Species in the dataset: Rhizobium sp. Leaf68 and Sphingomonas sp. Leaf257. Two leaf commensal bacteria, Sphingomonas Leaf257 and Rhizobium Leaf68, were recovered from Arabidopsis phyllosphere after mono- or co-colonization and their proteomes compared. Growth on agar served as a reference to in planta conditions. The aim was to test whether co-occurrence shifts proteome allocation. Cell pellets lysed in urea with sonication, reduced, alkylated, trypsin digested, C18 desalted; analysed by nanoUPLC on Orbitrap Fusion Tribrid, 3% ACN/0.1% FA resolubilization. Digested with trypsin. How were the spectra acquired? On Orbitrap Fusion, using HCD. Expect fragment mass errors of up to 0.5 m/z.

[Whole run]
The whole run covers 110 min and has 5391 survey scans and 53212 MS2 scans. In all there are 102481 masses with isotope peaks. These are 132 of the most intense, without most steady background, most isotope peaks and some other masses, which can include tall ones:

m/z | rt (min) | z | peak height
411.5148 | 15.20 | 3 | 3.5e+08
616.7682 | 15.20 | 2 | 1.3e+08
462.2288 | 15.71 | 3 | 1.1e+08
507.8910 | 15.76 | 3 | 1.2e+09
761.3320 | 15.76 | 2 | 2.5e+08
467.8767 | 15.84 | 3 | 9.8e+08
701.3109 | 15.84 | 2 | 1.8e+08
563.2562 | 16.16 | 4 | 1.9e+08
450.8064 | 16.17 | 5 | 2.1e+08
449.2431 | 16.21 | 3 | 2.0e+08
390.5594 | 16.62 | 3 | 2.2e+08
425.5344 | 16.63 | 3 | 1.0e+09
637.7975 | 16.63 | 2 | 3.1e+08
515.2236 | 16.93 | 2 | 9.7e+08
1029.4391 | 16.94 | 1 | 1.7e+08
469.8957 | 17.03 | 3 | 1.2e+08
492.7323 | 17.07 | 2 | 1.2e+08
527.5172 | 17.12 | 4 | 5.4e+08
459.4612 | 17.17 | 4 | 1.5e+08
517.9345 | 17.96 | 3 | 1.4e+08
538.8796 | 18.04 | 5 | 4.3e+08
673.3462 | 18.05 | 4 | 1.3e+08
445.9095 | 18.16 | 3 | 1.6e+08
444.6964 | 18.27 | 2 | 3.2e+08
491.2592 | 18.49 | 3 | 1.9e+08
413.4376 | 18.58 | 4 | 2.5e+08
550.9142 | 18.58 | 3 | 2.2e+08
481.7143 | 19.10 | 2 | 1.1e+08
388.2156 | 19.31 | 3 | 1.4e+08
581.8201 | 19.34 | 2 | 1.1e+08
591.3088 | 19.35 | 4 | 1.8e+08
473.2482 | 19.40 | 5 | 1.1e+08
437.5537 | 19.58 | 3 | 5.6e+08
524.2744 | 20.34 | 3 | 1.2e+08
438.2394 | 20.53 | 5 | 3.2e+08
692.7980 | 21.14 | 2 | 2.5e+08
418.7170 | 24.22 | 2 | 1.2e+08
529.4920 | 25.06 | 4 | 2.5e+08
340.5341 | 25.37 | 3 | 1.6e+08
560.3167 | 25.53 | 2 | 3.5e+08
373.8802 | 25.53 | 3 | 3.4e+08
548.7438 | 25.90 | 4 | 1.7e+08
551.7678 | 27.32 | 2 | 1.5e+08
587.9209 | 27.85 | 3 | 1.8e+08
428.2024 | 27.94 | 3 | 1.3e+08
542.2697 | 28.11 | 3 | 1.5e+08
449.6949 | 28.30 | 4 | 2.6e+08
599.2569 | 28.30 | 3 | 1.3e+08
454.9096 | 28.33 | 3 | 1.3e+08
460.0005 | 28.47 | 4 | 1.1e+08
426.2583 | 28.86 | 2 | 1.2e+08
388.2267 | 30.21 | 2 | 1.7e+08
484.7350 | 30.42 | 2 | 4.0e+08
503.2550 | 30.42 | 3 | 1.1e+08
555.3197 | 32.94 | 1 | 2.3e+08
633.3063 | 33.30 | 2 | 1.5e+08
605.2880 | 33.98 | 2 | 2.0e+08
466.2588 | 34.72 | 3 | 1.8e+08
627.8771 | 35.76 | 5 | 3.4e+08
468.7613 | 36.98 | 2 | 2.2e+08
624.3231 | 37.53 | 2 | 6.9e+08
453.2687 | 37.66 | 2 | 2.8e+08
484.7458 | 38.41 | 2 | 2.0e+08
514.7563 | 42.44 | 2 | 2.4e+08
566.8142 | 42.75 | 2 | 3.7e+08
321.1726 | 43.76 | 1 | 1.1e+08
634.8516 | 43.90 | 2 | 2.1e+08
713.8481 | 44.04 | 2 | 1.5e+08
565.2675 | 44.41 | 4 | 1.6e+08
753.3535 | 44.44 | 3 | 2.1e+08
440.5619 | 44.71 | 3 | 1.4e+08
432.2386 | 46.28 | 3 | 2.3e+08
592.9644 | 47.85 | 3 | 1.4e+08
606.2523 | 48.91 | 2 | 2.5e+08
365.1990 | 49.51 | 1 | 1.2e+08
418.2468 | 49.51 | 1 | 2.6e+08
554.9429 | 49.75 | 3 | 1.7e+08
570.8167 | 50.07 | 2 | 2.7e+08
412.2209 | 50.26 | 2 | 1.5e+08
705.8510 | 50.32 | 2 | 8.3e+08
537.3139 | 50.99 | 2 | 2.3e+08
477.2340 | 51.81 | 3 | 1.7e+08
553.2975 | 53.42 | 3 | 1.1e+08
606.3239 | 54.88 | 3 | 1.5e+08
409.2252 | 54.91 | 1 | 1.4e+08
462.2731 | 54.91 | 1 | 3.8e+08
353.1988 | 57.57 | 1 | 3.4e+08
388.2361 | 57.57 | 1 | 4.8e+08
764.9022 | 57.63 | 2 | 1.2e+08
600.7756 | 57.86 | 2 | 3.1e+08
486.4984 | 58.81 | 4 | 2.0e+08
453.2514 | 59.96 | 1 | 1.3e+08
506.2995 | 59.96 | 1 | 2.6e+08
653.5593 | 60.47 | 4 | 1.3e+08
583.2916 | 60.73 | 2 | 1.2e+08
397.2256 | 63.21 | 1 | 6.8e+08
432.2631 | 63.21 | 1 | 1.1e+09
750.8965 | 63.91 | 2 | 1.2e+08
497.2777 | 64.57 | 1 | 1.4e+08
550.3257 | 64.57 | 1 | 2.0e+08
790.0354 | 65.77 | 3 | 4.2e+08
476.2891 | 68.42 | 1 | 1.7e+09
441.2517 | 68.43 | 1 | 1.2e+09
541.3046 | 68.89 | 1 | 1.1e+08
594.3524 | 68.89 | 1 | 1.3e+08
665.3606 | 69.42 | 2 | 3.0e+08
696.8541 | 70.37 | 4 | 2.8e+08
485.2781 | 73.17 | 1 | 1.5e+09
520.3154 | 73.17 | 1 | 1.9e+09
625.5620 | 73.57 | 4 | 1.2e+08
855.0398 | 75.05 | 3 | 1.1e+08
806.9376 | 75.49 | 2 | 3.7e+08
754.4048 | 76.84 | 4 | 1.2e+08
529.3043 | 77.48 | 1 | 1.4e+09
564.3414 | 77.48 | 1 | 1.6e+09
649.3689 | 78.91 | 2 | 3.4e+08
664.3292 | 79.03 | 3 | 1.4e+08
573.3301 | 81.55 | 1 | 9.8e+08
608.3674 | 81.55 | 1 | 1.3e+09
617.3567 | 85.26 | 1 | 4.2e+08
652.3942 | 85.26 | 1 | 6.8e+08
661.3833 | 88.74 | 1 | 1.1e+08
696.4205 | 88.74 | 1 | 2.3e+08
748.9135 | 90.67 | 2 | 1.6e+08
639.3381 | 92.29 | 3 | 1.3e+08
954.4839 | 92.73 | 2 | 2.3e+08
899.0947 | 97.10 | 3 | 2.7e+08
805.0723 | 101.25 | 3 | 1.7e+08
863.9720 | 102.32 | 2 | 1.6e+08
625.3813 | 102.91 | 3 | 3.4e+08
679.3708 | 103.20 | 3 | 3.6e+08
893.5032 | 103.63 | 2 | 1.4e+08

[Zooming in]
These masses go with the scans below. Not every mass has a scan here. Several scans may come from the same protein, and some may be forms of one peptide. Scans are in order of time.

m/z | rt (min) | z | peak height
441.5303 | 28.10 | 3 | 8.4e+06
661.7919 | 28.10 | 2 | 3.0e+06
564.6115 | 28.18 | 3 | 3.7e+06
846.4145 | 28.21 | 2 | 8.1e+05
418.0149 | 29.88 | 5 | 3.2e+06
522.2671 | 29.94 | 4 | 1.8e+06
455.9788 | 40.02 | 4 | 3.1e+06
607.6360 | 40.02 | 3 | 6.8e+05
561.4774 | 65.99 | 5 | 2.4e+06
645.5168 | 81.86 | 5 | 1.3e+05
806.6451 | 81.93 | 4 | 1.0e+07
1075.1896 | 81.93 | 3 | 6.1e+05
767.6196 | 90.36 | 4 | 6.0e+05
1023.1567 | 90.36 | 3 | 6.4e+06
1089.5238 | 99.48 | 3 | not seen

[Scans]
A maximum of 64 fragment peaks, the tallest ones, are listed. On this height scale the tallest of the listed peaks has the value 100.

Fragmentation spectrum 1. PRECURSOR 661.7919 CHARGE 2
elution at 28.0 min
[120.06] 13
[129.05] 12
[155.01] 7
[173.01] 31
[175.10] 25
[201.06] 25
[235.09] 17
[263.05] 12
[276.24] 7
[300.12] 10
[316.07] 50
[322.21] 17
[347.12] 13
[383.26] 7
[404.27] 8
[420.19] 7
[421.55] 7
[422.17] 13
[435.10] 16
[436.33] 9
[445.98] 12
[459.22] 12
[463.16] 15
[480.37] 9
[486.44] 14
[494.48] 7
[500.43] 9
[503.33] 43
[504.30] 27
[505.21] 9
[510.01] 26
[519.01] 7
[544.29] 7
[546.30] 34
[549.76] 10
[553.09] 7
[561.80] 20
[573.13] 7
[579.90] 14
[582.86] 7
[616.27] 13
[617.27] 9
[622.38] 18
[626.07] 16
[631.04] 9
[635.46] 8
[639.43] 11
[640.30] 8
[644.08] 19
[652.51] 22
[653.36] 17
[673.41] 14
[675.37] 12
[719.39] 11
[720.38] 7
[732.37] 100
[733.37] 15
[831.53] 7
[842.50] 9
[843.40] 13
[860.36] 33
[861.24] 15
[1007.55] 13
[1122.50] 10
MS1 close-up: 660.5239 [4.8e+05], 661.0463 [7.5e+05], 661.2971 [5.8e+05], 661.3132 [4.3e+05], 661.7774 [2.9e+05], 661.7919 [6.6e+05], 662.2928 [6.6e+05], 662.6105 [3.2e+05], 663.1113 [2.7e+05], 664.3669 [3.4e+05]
Fragment ions:
| m/z | ion |
|---|---|
| 175.10 | y1 |
| 322.21 | y2 |
| 459.22 | y3 |
| 546.30 | y4 |
| 675.37 | y5 |
| 732.37 | y6 |
| 860.36 | y7 |
| 1007.55 | y8 |
| 1122.50 | y9 |
| 561.80 | y9^2+ |
| 201.06 | b2 |
| 316.07 | b3 |
| 463.16 | b4 |
| 843.40 | y7-17 |
| 573.13 | b5-18 |
| 173.01 | a2 |
| 435.10 | a4 |
| 120.06 | F immonium |
| 733.37 | y6 M+1 |
| 861.24 | y7 M+1 |
Proposed peptide: AEDFQGESHFR, 99%
From: 2-oxoglutarate dehydrogenase E1 component (N4G62_02840, A0ABU5LM14, Sphingomonas sanguinis)

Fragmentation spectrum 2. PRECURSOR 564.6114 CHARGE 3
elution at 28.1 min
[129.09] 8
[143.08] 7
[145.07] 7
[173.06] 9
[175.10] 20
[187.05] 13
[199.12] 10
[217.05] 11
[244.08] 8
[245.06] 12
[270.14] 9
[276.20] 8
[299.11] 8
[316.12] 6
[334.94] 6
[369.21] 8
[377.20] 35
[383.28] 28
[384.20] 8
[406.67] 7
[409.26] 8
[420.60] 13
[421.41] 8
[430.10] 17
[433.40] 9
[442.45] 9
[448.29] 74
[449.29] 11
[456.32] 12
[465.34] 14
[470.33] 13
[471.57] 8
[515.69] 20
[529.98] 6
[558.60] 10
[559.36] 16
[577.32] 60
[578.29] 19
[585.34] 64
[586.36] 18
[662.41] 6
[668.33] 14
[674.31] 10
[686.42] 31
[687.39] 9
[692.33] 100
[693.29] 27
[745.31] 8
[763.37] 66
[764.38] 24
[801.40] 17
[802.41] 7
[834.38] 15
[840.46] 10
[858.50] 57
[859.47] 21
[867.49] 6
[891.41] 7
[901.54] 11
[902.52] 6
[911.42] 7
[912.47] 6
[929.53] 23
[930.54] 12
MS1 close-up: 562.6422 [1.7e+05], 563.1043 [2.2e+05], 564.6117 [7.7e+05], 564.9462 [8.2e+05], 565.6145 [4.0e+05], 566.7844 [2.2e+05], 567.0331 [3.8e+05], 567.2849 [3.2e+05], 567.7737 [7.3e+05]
Fragment ions:
| m/z | ion |
|---|---|
| 175.10 | y1 |
| 276.20 | y2 |
| 377.20 | y3 |
| 448.29 | y4 |
| 577.32 | y5 |
| 692.33 | y6 |
| 763.37 | y7 |
| 834.38 | y8 |
| 891.41 | y9 |
| 270.14 | b2 |
| 383.28 | b3 |
| 470.33 | b4 |
| 585.34 | b5 |
| 686.42 | b6 |
| 801.40 | b7 |
| 858.50 | b8 |
| 929.53 | b9 |
| 465.34 | b9^2+ |
| 674.31 | y6-18 |
| 745.31 | y7-18 |
| 668.33 | b6-18 |
| 840.46 | b8-18 |
| 911.42 | b9-18 |
| 456.32 | b9-18^2+ |
| 129.09 | a1 |
| 384.20 | b3 M+1 |
| 449.29 | y4 M+1 |
| 578.29 | y5 M+1 |
| 586.36 | b5 M+1 |
| 687.39 | b6 M+1 |
| 693.29 | y6 M+1 |
| 764.38 | y7 M+1 |
| 802.41 | b7 M+1 |
| 859.47 | b8 M+1 |
| 930.54 | b9 M+1 |
Proposed peptide: RLLSDTN[+0.9840]GAADEATTR, 98%
From: 2-oxoglutarate dehydrogenase E1 component (N4G62_02840, A0ABU5LM14, Sphingomonas sanguinis)

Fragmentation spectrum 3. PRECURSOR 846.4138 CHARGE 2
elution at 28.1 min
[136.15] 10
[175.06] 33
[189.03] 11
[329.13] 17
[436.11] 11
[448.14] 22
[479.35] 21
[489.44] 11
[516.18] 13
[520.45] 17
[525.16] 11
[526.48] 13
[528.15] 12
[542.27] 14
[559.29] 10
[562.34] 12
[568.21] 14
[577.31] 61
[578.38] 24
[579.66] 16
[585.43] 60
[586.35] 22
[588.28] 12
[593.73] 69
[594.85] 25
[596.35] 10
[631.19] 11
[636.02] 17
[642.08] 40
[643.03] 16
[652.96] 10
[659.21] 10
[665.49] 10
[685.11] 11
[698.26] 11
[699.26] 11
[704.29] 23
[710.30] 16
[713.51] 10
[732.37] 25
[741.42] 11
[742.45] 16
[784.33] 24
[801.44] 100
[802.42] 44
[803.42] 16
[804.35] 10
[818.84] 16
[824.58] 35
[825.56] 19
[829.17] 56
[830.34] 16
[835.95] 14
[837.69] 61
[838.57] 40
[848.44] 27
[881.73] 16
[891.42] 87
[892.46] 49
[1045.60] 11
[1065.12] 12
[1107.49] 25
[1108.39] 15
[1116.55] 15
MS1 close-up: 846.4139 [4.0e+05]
The same neutral mass as scan 2, at another charge and at about the same time. Recurring here: that scan's b5, b7, y1, y4, y5 and y9.
Fragment ions:
| m/z | ion |
|---|---|
| 175.06 | y1 |
| 448.14 | y4 |
| 577.31 | y5 |
| 891.42 | y9 |
| 1107.49 | y11 |
| 585.43 | b5 |
| 801.44 | b7 |
| 559.29 | y5-18 |
| 784.33 | b7-17 |
| 837.69 | precursor-18^2+ |
| 578.38 | y5 M+1 |
| 586.35 | b5 M+1 |
| 802.42 | b7 M+1 |
| 892.46 | y9 M+1 |
| 1108.39 | y11 M+1 |
Proposed peptide: RLLSDTN[+0.9840]GAADEATTR, 85%
From: 2-oxoglutarate dehydrogenase E1 component (N4G62_02840, A0ABU5LM14, Sphingomonas sanguinis)

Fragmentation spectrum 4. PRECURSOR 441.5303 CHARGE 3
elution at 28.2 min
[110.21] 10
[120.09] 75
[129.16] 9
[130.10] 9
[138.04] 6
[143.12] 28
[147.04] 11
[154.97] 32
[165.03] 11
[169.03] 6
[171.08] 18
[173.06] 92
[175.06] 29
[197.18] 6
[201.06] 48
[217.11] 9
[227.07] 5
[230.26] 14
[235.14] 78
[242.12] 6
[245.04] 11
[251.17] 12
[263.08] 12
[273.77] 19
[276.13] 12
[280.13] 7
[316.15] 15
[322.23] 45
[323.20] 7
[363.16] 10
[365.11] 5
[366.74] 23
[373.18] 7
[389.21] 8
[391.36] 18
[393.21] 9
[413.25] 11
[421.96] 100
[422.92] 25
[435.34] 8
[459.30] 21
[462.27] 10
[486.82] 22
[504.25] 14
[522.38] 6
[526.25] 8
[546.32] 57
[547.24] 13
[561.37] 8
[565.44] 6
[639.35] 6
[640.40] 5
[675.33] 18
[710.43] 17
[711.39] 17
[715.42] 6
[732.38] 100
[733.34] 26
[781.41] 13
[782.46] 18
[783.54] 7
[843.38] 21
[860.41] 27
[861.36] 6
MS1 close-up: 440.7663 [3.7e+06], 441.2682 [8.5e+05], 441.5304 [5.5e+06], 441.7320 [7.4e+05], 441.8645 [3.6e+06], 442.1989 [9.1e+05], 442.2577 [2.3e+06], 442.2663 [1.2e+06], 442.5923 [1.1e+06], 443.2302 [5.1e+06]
Same neutral mass as scan 1, at another charge and at about the same time. The peaks in common include scan 1's b3, y1, y2, y3, y4, y5, y6 and y7.
Fragment ions:
| m/z | ion |
|---|---|
| 175.06 | y1 |
| 322.23 | y2 |
| 459.30 | y3 |
| 230.26 | y3^2+ |
| 546.32 | y4 |
| 273.77 | y4^2+ |
| 675.33 | y5 |
| 732.38 | y6 |
| 366.74 | y6^2+ |
| 245.04 | y6^3+ |
| 860.41 | y7 |
| 504.25 | y8^2+ |
| 201.06 | b2 |
| 316.15 | b3 |
| 389.21 | b7^2+ |
| 715.42 | y6-17 |
| 843.38 | y7-17 |
| 173.06 | a2 |
| 110.21 | H immonium |
| 120.09 | F immonium |
| 547.24 | y4 M+1 |
| 733.34 | y6 M+1 |
| 861.36 | y7 M+1 |
Proposed peptide: AEDFQGESHFR, 99%
From: 2-oxoglutarate dehydrogenase E1 component (N4G62_02840, A0ABU5LM14, Sphingomonas sanguinis)

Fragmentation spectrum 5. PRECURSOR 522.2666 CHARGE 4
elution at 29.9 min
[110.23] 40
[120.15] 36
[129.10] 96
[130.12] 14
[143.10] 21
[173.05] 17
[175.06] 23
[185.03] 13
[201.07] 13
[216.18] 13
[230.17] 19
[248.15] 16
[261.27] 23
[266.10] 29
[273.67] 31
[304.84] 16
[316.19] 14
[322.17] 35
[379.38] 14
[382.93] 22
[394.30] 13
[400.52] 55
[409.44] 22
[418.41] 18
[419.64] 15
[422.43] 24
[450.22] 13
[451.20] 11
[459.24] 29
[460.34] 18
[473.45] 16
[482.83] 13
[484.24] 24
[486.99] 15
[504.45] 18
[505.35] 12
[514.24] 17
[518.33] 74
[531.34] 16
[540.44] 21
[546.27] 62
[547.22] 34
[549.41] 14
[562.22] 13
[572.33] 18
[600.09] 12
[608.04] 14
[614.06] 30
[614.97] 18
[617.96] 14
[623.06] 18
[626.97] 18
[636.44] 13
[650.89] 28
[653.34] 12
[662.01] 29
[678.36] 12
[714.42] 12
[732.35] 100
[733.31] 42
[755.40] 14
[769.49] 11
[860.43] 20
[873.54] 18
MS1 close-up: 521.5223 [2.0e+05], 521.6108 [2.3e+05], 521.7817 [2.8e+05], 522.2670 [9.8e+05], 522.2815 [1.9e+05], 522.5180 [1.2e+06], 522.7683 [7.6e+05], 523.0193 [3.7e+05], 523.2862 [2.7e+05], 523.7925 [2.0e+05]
Relative to scan 1, the neutral mass is about 763.47 Da heavier. Shared peaks include scan 1's y1, y2, y3, y4, y6, y7 and y9^2+.
Fragment ions:
| m/z | ion |
|---|---|
| 175.06 | y1 |
| 322.17 | y2 |
| 459.24 | y3 |
| 230.17 | y3^2+ |
| 546.27 | y4 |
| 273.67 | y4^2+ |
| 732.35 | y6 |
| 860.43 | y7 |
| 562.22 | y9^2+ |
| 662.01 | y11^2+ |
| 769.49 | y13^2+ |
| 266.10 | b2 |
| 450.22 | b4 |
| 549.41 | b5 |
| 636.44 | b6 |
| 382.93 | b7^2+ |
| 418.41 | b8^2+ |
| 482.83 | b9^2+ |
| 540.44 | b10^2+ |
| 614.06 | b11^2+ |
| 248.15 | b2-18 |
| 531.34 | b5-18 or b10-18^2+ |
| 110.23 | H immonium |
| 120.15 | F immonium |
| 733.31 | y6 M+1 |
Proposed peptide: HKLAVSKAEDFQGESHFR, 99%
From: 2-oxoglutarate dehydrogenase E1 component (N4G62_02840, A0ABU5LM14, Sphingomonas sanguinis)

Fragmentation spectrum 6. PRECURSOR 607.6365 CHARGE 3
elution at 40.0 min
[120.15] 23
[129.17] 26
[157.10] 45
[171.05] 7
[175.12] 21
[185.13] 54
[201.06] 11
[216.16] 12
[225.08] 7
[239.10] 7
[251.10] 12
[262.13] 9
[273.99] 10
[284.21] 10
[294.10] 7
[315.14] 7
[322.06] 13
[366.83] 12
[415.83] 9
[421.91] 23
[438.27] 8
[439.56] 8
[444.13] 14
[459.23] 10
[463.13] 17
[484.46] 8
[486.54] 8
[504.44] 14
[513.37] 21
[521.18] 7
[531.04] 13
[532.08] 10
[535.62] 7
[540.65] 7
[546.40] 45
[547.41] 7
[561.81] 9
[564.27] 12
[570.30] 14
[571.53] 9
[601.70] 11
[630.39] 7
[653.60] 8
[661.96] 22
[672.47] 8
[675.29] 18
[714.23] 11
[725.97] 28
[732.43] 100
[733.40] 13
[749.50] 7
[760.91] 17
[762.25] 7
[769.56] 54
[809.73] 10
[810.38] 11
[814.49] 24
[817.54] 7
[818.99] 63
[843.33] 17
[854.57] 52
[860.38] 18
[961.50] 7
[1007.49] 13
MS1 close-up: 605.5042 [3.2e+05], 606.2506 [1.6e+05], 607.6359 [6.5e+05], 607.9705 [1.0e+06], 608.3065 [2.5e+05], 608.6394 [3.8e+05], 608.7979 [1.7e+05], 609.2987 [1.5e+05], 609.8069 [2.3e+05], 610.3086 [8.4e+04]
Relative to scan 5, the neutral mass is about 265.15 Da lighter. Recurring here: scan 5's y1, y2, y3, y6, y7, y9^2+, y11^2+ and y13^2+. Shifted by that mass: that scan's b4 to 185.13 (b2 here), b5 to 284.21 (b3 here).
Fragment ions:
| m/z | ion |
|---|---|
| 175.12 | y1 |
| 322.06 | y2 |
| 459.23 | y3 |
| 675.29 | y5 |
| 732.43 | y6 |
| 366.83 | y6^2+ |
| 860.38 | y7 |
| 1007.49 | y8 |
| 504.44 | y8^2+ |
| 561.81 | y9^2+ |
| 661.96 | y11^2+ |
| 725.97 | y12^2+ |
| 769.56 | y13^2+ |
| 818.99 | y14^2+ |
| 854.57 | y15^2+ |
| 185.13 | b2 |
| 284.21 | b3 |
| 570.30 | b6 |
| 814.49 | b8 |
| 961.50 | b9 |
| 157.10 | a2 or y1-18 |
| 546.40 | y4 or y14^3+ |
| 601.70 | precursor-18^3+ |
| 120.15 | F immonium |
| 733.40 | y6 M+1 |
Proposed peptide: LAVSKAEDFQGESHFR, 99%
From: 2-oxoglutarate dehydrogenase E1 component (N4G62_02840, A0ABU5LM14, Sphingomonas sanguinis)

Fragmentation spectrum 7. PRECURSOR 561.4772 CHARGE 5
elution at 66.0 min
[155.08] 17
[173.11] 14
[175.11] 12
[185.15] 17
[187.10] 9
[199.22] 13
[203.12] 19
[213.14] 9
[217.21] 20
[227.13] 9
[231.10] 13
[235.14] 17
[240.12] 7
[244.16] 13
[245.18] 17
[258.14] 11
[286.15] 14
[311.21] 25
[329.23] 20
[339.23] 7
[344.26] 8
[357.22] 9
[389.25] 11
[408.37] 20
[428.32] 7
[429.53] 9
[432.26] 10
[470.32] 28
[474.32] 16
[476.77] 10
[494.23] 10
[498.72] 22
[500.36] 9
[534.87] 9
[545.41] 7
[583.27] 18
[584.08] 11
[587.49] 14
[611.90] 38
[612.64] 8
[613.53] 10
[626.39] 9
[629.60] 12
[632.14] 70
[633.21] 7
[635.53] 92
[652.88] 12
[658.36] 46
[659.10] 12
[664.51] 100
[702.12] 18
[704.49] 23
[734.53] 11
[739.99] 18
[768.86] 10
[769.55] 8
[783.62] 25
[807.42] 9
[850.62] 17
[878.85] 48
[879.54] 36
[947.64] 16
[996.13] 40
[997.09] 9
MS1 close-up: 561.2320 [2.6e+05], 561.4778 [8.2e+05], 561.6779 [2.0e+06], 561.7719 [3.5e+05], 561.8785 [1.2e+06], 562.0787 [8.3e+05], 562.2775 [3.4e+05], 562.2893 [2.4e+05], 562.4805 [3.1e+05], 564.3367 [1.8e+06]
Fragment ions:
| m/z | ion |
|---|---|
| 175.11 | y1 |
| 534.87 | y9^2+ |
| 611.90 | y11^2+ |
| 704.49 | y13^2+ |
| 768.86 | y14^2+ |
| 850.62 | y15^2+ |
| 878.85 | y16^2+ |
| 947.64 | y17^2+ |
| 632.14 | y17^3+ |
| 996.13 | y18^2+ |
| 664.51 | y18^3+ |
| 739.99 | y20^3+ |
| 187.10 | b2 |
| 244.16 | b3 |
| 357.22 | b4 |
| 286.15 | y2-18 |
| 227.13 | b3-17 |
| 339.23 | b4-18 |
| 428.32 | a5 |
| 470.32 | y8^2+ or y13^3+ |
Proposed peptide: AN[+0.9840]GLVMLLPHGYEGQGPEHSSARPER, 95%
From: 2-oxoglutarate dehydrogenase E1 component (N4G62_02840, A0ABU5LM14, Sphingomonas sanguinis)

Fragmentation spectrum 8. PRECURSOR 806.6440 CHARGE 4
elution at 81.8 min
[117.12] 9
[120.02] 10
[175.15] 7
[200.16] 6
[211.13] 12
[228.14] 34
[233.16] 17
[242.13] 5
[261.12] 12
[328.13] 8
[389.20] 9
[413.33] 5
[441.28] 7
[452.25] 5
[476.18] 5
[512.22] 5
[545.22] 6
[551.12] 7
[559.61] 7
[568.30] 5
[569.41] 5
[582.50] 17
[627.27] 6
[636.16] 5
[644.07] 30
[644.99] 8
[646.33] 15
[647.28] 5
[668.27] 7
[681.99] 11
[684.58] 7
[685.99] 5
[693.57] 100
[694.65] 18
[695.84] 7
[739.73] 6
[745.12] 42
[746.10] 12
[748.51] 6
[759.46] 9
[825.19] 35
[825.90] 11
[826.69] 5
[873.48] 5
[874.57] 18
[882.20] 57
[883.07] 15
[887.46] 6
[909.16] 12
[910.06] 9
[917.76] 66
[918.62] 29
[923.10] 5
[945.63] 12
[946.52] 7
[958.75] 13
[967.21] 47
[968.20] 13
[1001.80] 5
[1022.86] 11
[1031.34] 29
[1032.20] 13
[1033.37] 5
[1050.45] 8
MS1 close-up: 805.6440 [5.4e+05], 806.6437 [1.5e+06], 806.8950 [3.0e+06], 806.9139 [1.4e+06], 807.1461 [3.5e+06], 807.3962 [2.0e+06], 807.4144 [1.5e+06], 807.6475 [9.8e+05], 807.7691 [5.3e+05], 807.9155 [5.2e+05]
Fragment ions:
| m/z | ion |
|---|---|
| 175.15 | y1 |
| 644.07 | y10^2+ |
| 745.12 | y12^2+ |
| 825.19 | y13^2+ |
| 882.20 | y14^2+ |
| 917.76 | y15^2+ |
| 967.21 | y16^2+ |
| 1031.34 | y17^2+ |
| 261.12 | b2 |
| 389.20 | b3 |
| 476.18 | b4 |
| 636.16 | b5 |
| 1050.45 | b9 |
| 646.33 | b11^2+ |
| 233.16 | a2 |
| 582.50 | b10^2+ or y14-18^3+ |
| 120.02 | F immonium |
Proposed peptide: FLQSC[+57.0215]ANDNIQVANC[+57.0215]TTPANYFHLLRR, 99%
From: 2-oxoglutarate dehydrogenase E1 component (N4G62_02840, A0ABU5LM14, Sphingomonas sanguinis)

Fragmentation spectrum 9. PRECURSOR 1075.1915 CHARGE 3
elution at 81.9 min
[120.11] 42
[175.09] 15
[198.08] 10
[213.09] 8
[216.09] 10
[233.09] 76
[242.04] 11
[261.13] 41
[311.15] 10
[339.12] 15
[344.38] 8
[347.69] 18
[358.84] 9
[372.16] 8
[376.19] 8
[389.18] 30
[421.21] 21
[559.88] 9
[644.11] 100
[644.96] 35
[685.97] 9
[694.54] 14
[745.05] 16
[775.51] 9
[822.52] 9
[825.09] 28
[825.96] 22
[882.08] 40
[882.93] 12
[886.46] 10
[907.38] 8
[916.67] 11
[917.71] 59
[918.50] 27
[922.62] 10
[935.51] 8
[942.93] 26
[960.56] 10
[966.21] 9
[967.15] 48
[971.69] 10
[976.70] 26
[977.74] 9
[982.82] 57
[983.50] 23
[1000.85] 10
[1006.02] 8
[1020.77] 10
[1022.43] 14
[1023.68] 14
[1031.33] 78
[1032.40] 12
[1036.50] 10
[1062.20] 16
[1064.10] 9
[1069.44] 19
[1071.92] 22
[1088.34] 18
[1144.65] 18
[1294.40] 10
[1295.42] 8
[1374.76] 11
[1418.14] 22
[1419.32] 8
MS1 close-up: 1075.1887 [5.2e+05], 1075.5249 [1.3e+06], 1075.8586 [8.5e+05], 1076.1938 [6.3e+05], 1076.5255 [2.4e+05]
Same neutral mass as scan 8, in a different charge state and at about the same time. Recurring here: that scan's y1, y10^2+, y12^2+, y13^2+, y14^2+, y15^2+, y16^2+ and y17^2+.
Fragment ions:
| m/z | ion |
|---|---|
| 175.09 | y1 |
| 694.54 | y5 |
| 347.69 | y5^2+ |
| 421.21 | y6^2+ |
| 559.88 | y8^2+ |
| 644.11 | y10^2+ |
| 745.05 | y12^2+ |
| 825.09 | y13^2+ |
| 882.08 | y14^2+ |
| 917.71 | y15^2+ |
| 967.15 | y16^2+ |
| 1031.33 | y17^2+ |
| 1144.65 | y19^2+ |
| 1374.76 | y23^2+ |
| 1418.14 | y24^2+ |
| 261.13 | b2 |
| 389.18 | b3 |
| 372.16 | b3-17 |
| 960.56 | b17-18^2+ |
| 233.09 | a2 |
| 1069.44 | precursor-18^3+ |
| 120.11 | F immonium |
Proposed peptide: FLQSC[+57.0215]ANDNIQVANC[+57.0215]TTPANYFHLLRR, 99%
From: 2-oxoglutarate dehydrogenase E1 component (N4G62_02840, A0ABU5LM14, Sphingomonas sanguinis)

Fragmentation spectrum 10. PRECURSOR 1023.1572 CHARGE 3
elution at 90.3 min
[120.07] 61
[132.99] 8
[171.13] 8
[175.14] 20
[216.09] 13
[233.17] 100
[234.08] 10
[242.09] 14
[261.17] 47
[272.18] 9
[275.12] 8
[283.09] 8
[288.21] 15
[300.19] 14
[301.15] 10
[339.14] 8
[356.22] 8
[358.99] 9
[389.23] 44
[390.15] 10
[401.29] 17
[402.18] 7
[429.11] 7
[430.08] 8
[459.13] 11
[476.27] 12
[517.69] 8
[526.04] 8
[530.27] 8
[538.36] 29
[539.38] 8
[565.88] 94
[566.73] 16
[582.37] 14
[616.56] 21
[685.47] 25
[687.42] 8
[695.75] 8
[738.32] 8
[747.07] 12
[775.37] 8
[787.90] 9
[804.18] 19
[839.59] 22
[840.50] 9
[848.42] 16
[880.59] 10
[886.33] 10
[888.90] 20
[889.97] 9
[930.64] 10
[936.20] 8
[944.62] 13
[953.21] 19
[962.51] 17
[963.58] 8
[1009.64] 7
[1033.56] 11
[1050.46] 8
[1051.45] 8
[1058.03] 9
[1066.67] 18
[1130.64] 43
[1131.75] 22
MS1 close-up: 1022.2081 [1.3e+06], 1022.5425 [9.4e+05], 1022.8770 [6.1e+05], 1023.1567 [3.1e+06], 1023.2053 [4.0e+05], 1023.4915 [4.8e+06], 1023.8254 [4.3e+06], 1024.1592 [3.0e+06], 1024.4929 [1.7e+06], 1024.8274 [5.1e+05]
Compared with scan 8, this peptide measures about 156.10 Da lighter. Recurring here: that scan's b2, b3, b4, b9 and y1. Shifted by that mass, divided by the ion's charge: scan 8's y10^2+ to 565.88 (y9^2+ here), y13^2+ to 747.07 (y12^2+ here), y14^2+ to 804.18 (y13^2+ here), y15^2+ to 839.59 (y14^2+ here), y16^2+ to 888.90 (y15^2+ here).
Fragment ions:
| m/z | ion |
|---|---|
| 175.14 | y1 |
| 288.21 | y2 |
| 401.29 | y3 |
| 538.36 | y4 |
| 685.47 | y5 |
| 848.42 | y6 |
| 962.51 | y7 |
| 1033.56 | y8 |
| 1130.64 | y9 |
| 565.88 | y9^2+ |
| 616.56 | y10^2+ |
| 747.07 | y12^2+ |
| 804.18 | y13^2+ |
| 839.59 | y14^2+ |
| 888.90 | y15^2+ |
| 953.21 | y16^2+ |
| 1066.67 | y18^2+ |
| 261.17 | b2 |
| 389.23 | b3 |
| 476.27 | b4 |
| 1050.46 | b9 |
| 233.17 | a2 |
| 120.07 | F immonium |
| 390.15 | b3 M+1 |
| 539.38 | y4 M+1 |
| 963.58 | y7 M+1 |
| 1131.75 | y9 M+1 |
Proposed peptide: FLQSC[+57.0215]ANDNIQVANC[+57.0215]TTPANYFHLLR, 99%
From: 2-oxoglutarate dehydrogenase E1 component (N4G62_02840, A0ABU5LM14, Sphingomonas sanguinis)

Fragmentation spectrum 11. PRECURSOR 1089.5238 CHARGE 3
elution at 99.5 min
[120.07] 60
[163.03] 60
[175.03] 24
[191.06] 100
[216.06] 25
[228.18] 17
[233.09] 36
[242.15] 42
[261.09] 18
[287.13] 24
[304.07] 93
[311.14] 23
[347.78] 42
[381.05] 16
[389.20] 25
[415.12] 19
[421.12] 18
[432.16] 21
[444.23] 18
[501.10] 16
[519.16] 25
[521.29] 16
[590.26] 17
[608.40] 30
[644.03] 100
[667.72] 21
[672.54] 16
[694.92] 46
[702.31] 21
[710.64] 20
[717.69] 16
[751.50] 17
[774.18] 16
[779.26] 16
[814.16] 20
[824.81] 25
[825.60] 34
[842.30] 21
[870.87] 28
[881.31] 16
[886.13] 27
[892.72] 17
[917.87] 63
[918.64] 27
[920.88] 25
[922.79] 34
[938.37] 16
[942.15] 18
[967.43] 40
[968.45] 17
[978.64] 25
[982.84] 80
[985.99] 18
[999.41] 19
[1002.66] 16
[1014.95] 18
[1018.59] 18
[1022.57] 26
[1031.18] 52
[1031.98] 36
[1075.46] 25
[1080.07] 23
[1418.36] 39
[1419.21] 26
Against scan 9, this peptide measures about 43.00 Da heavier. The peaks in common include that scan's y5^2+, y6^2+, y10^2+, y13^2+, y15^2+, y16^2+, y17^2+ and y24^2+. Moved by the same mass: that scan's b2 to 304.07, b3 to 432.16.
Fragment ions:
| m/z | ion |
|---|---|
| 175.03 | y1 |
| 444.23 | y3 |
| 347.78 | y5^2+ |
| 421.12 | y6^2+ |
| 644.03 | y10^2+ |
| 824.81 | y13^2+ |
| 917.87 | y15^2+ |
| 967.43 | y16^2+ |
| 1031.18 | y17^2+ |
| 1418.36 | y24^2+ |
| 191.06 | b1 |
| 304.07 | b2 |
| 432.16 | b3 |
| 519.16 | b4 |
| 415.12 | b3-17 |
| 501.10 | b4-18 |
| 163.03 | a1 |
| 1075.46 | b9-18 or b19^2+ |
| 120.07 | F immonium |
Proposed peptide: [+43.0058]-FLQSC[+57.0215]ANDNIQVANC[+57.0215]TTPANYFHLLRR, 90%
From: 2-oxoglutarate dehydrogenase E1 component (N4G62_02840, A0ABU5LM14, Sphingomonas sanguinis)

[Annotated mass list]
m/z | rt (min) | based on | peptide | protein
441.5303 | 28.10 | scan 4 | AEDFQGESHFR | 2-oxoglutarate dehydrogenase E1 component (A0ABU5LM14)
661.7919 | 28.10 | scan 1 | AEDFQGESHFR | 2-oxoglutarate dehydrogenase E1 component (A0ABU5LM14)
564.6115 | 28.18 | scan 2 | RLLSDTN[+0.9840]GAADEATTR | 2-oxoglutarate dehydrogenase E1 component (A0ABU5LM14)
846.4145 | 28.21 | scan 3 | RLLSDTN[+0.9840]GAADEATTR | 2-oxoglutarate dehydrogenase E1 component (A0ABU5LM14)
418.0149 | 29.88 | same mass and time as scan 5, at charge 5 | HKLAVSKAEDFQGESHFR | 2-oxoglutarate dehydrogenase E1 component (A0ABU5LM14)
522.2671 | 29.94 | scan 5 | HKLAVSKAEDFQGESHFR | 2-oxoglutarate dehydrogenase E1 component (A0ABU5LM14)
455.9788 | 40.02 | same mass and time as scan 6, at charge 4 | LAVSKAEDFQGESHFR | 2-oxoglutarate dehydrogenase E1 component (A0ABU5LM14)
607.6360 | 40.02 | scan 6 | LAVSKAEDFQGESHFR | 2-oxoglutarate dehydrogenase E1 component (A0ABU5LM14)
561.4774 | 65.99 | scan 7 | AN[+0.9840]GLVMLLPHGYEGQGPEHSSARPER | 2-oxoglutarate dehydrogenase E1 component (A0ABU5LM14)
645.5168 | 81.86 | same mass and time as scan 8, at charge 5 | FLQSC[+57.0215]ANDNIQVANC[+57.0215]TTPANYFHLLRR | 2-oxoglutarate dehydrogenase E1 component (A0ABU5LM14)
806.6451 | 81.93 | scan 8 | FLQSC[+57.0215]ANDNIQVANC[+57.0215]TTPANYFHLLRR | 2-oxoglutarate dehydrogenase E1 component (A0ABU5LM14)
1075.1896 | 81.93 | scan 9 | FLQSC[+57.0215]ANDNIQVANC[+57.0215]TTPANYFHLLRR | 2-oxoglutarate dehydrogenase E1 component (A0ABU5LM14)
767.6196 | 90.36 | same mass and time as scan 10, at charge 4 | FLQSC[+57.0215]ANDNIQVANC[+57.0215]TTPANYFHLLR | 2-oxoglutarate dehydrogenase E1 component (A0ABU5LM14)
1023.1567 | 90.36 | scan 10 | FLQSC[+57.0215]ANDNIQVANC[+57.0215]TTPANYFHLLR | 2-oxoglutarate dehydrogenase E1 component (A0ABU5LM14)
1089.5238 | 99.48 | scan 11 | [+43.0058]-FLQSC[+57.0215]ANDNIQVANC[+57.0215]TTPANYFHLLRR | 2-oxoglutarate dehydrogenase E1 component (A0ABU5LM14)

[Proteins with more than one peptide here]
- Scans 1, 2, 3, 4, 5, 6, 7, 8, 9, 10 and 11: 7 peptides of 2-oxoglutarate dehydrogenase E1 component (N4G62_02840, A0ABU5LM14, Sphingomonas sanguinis). These scans cover residues 740-792 and 813-846 of its 992 residues.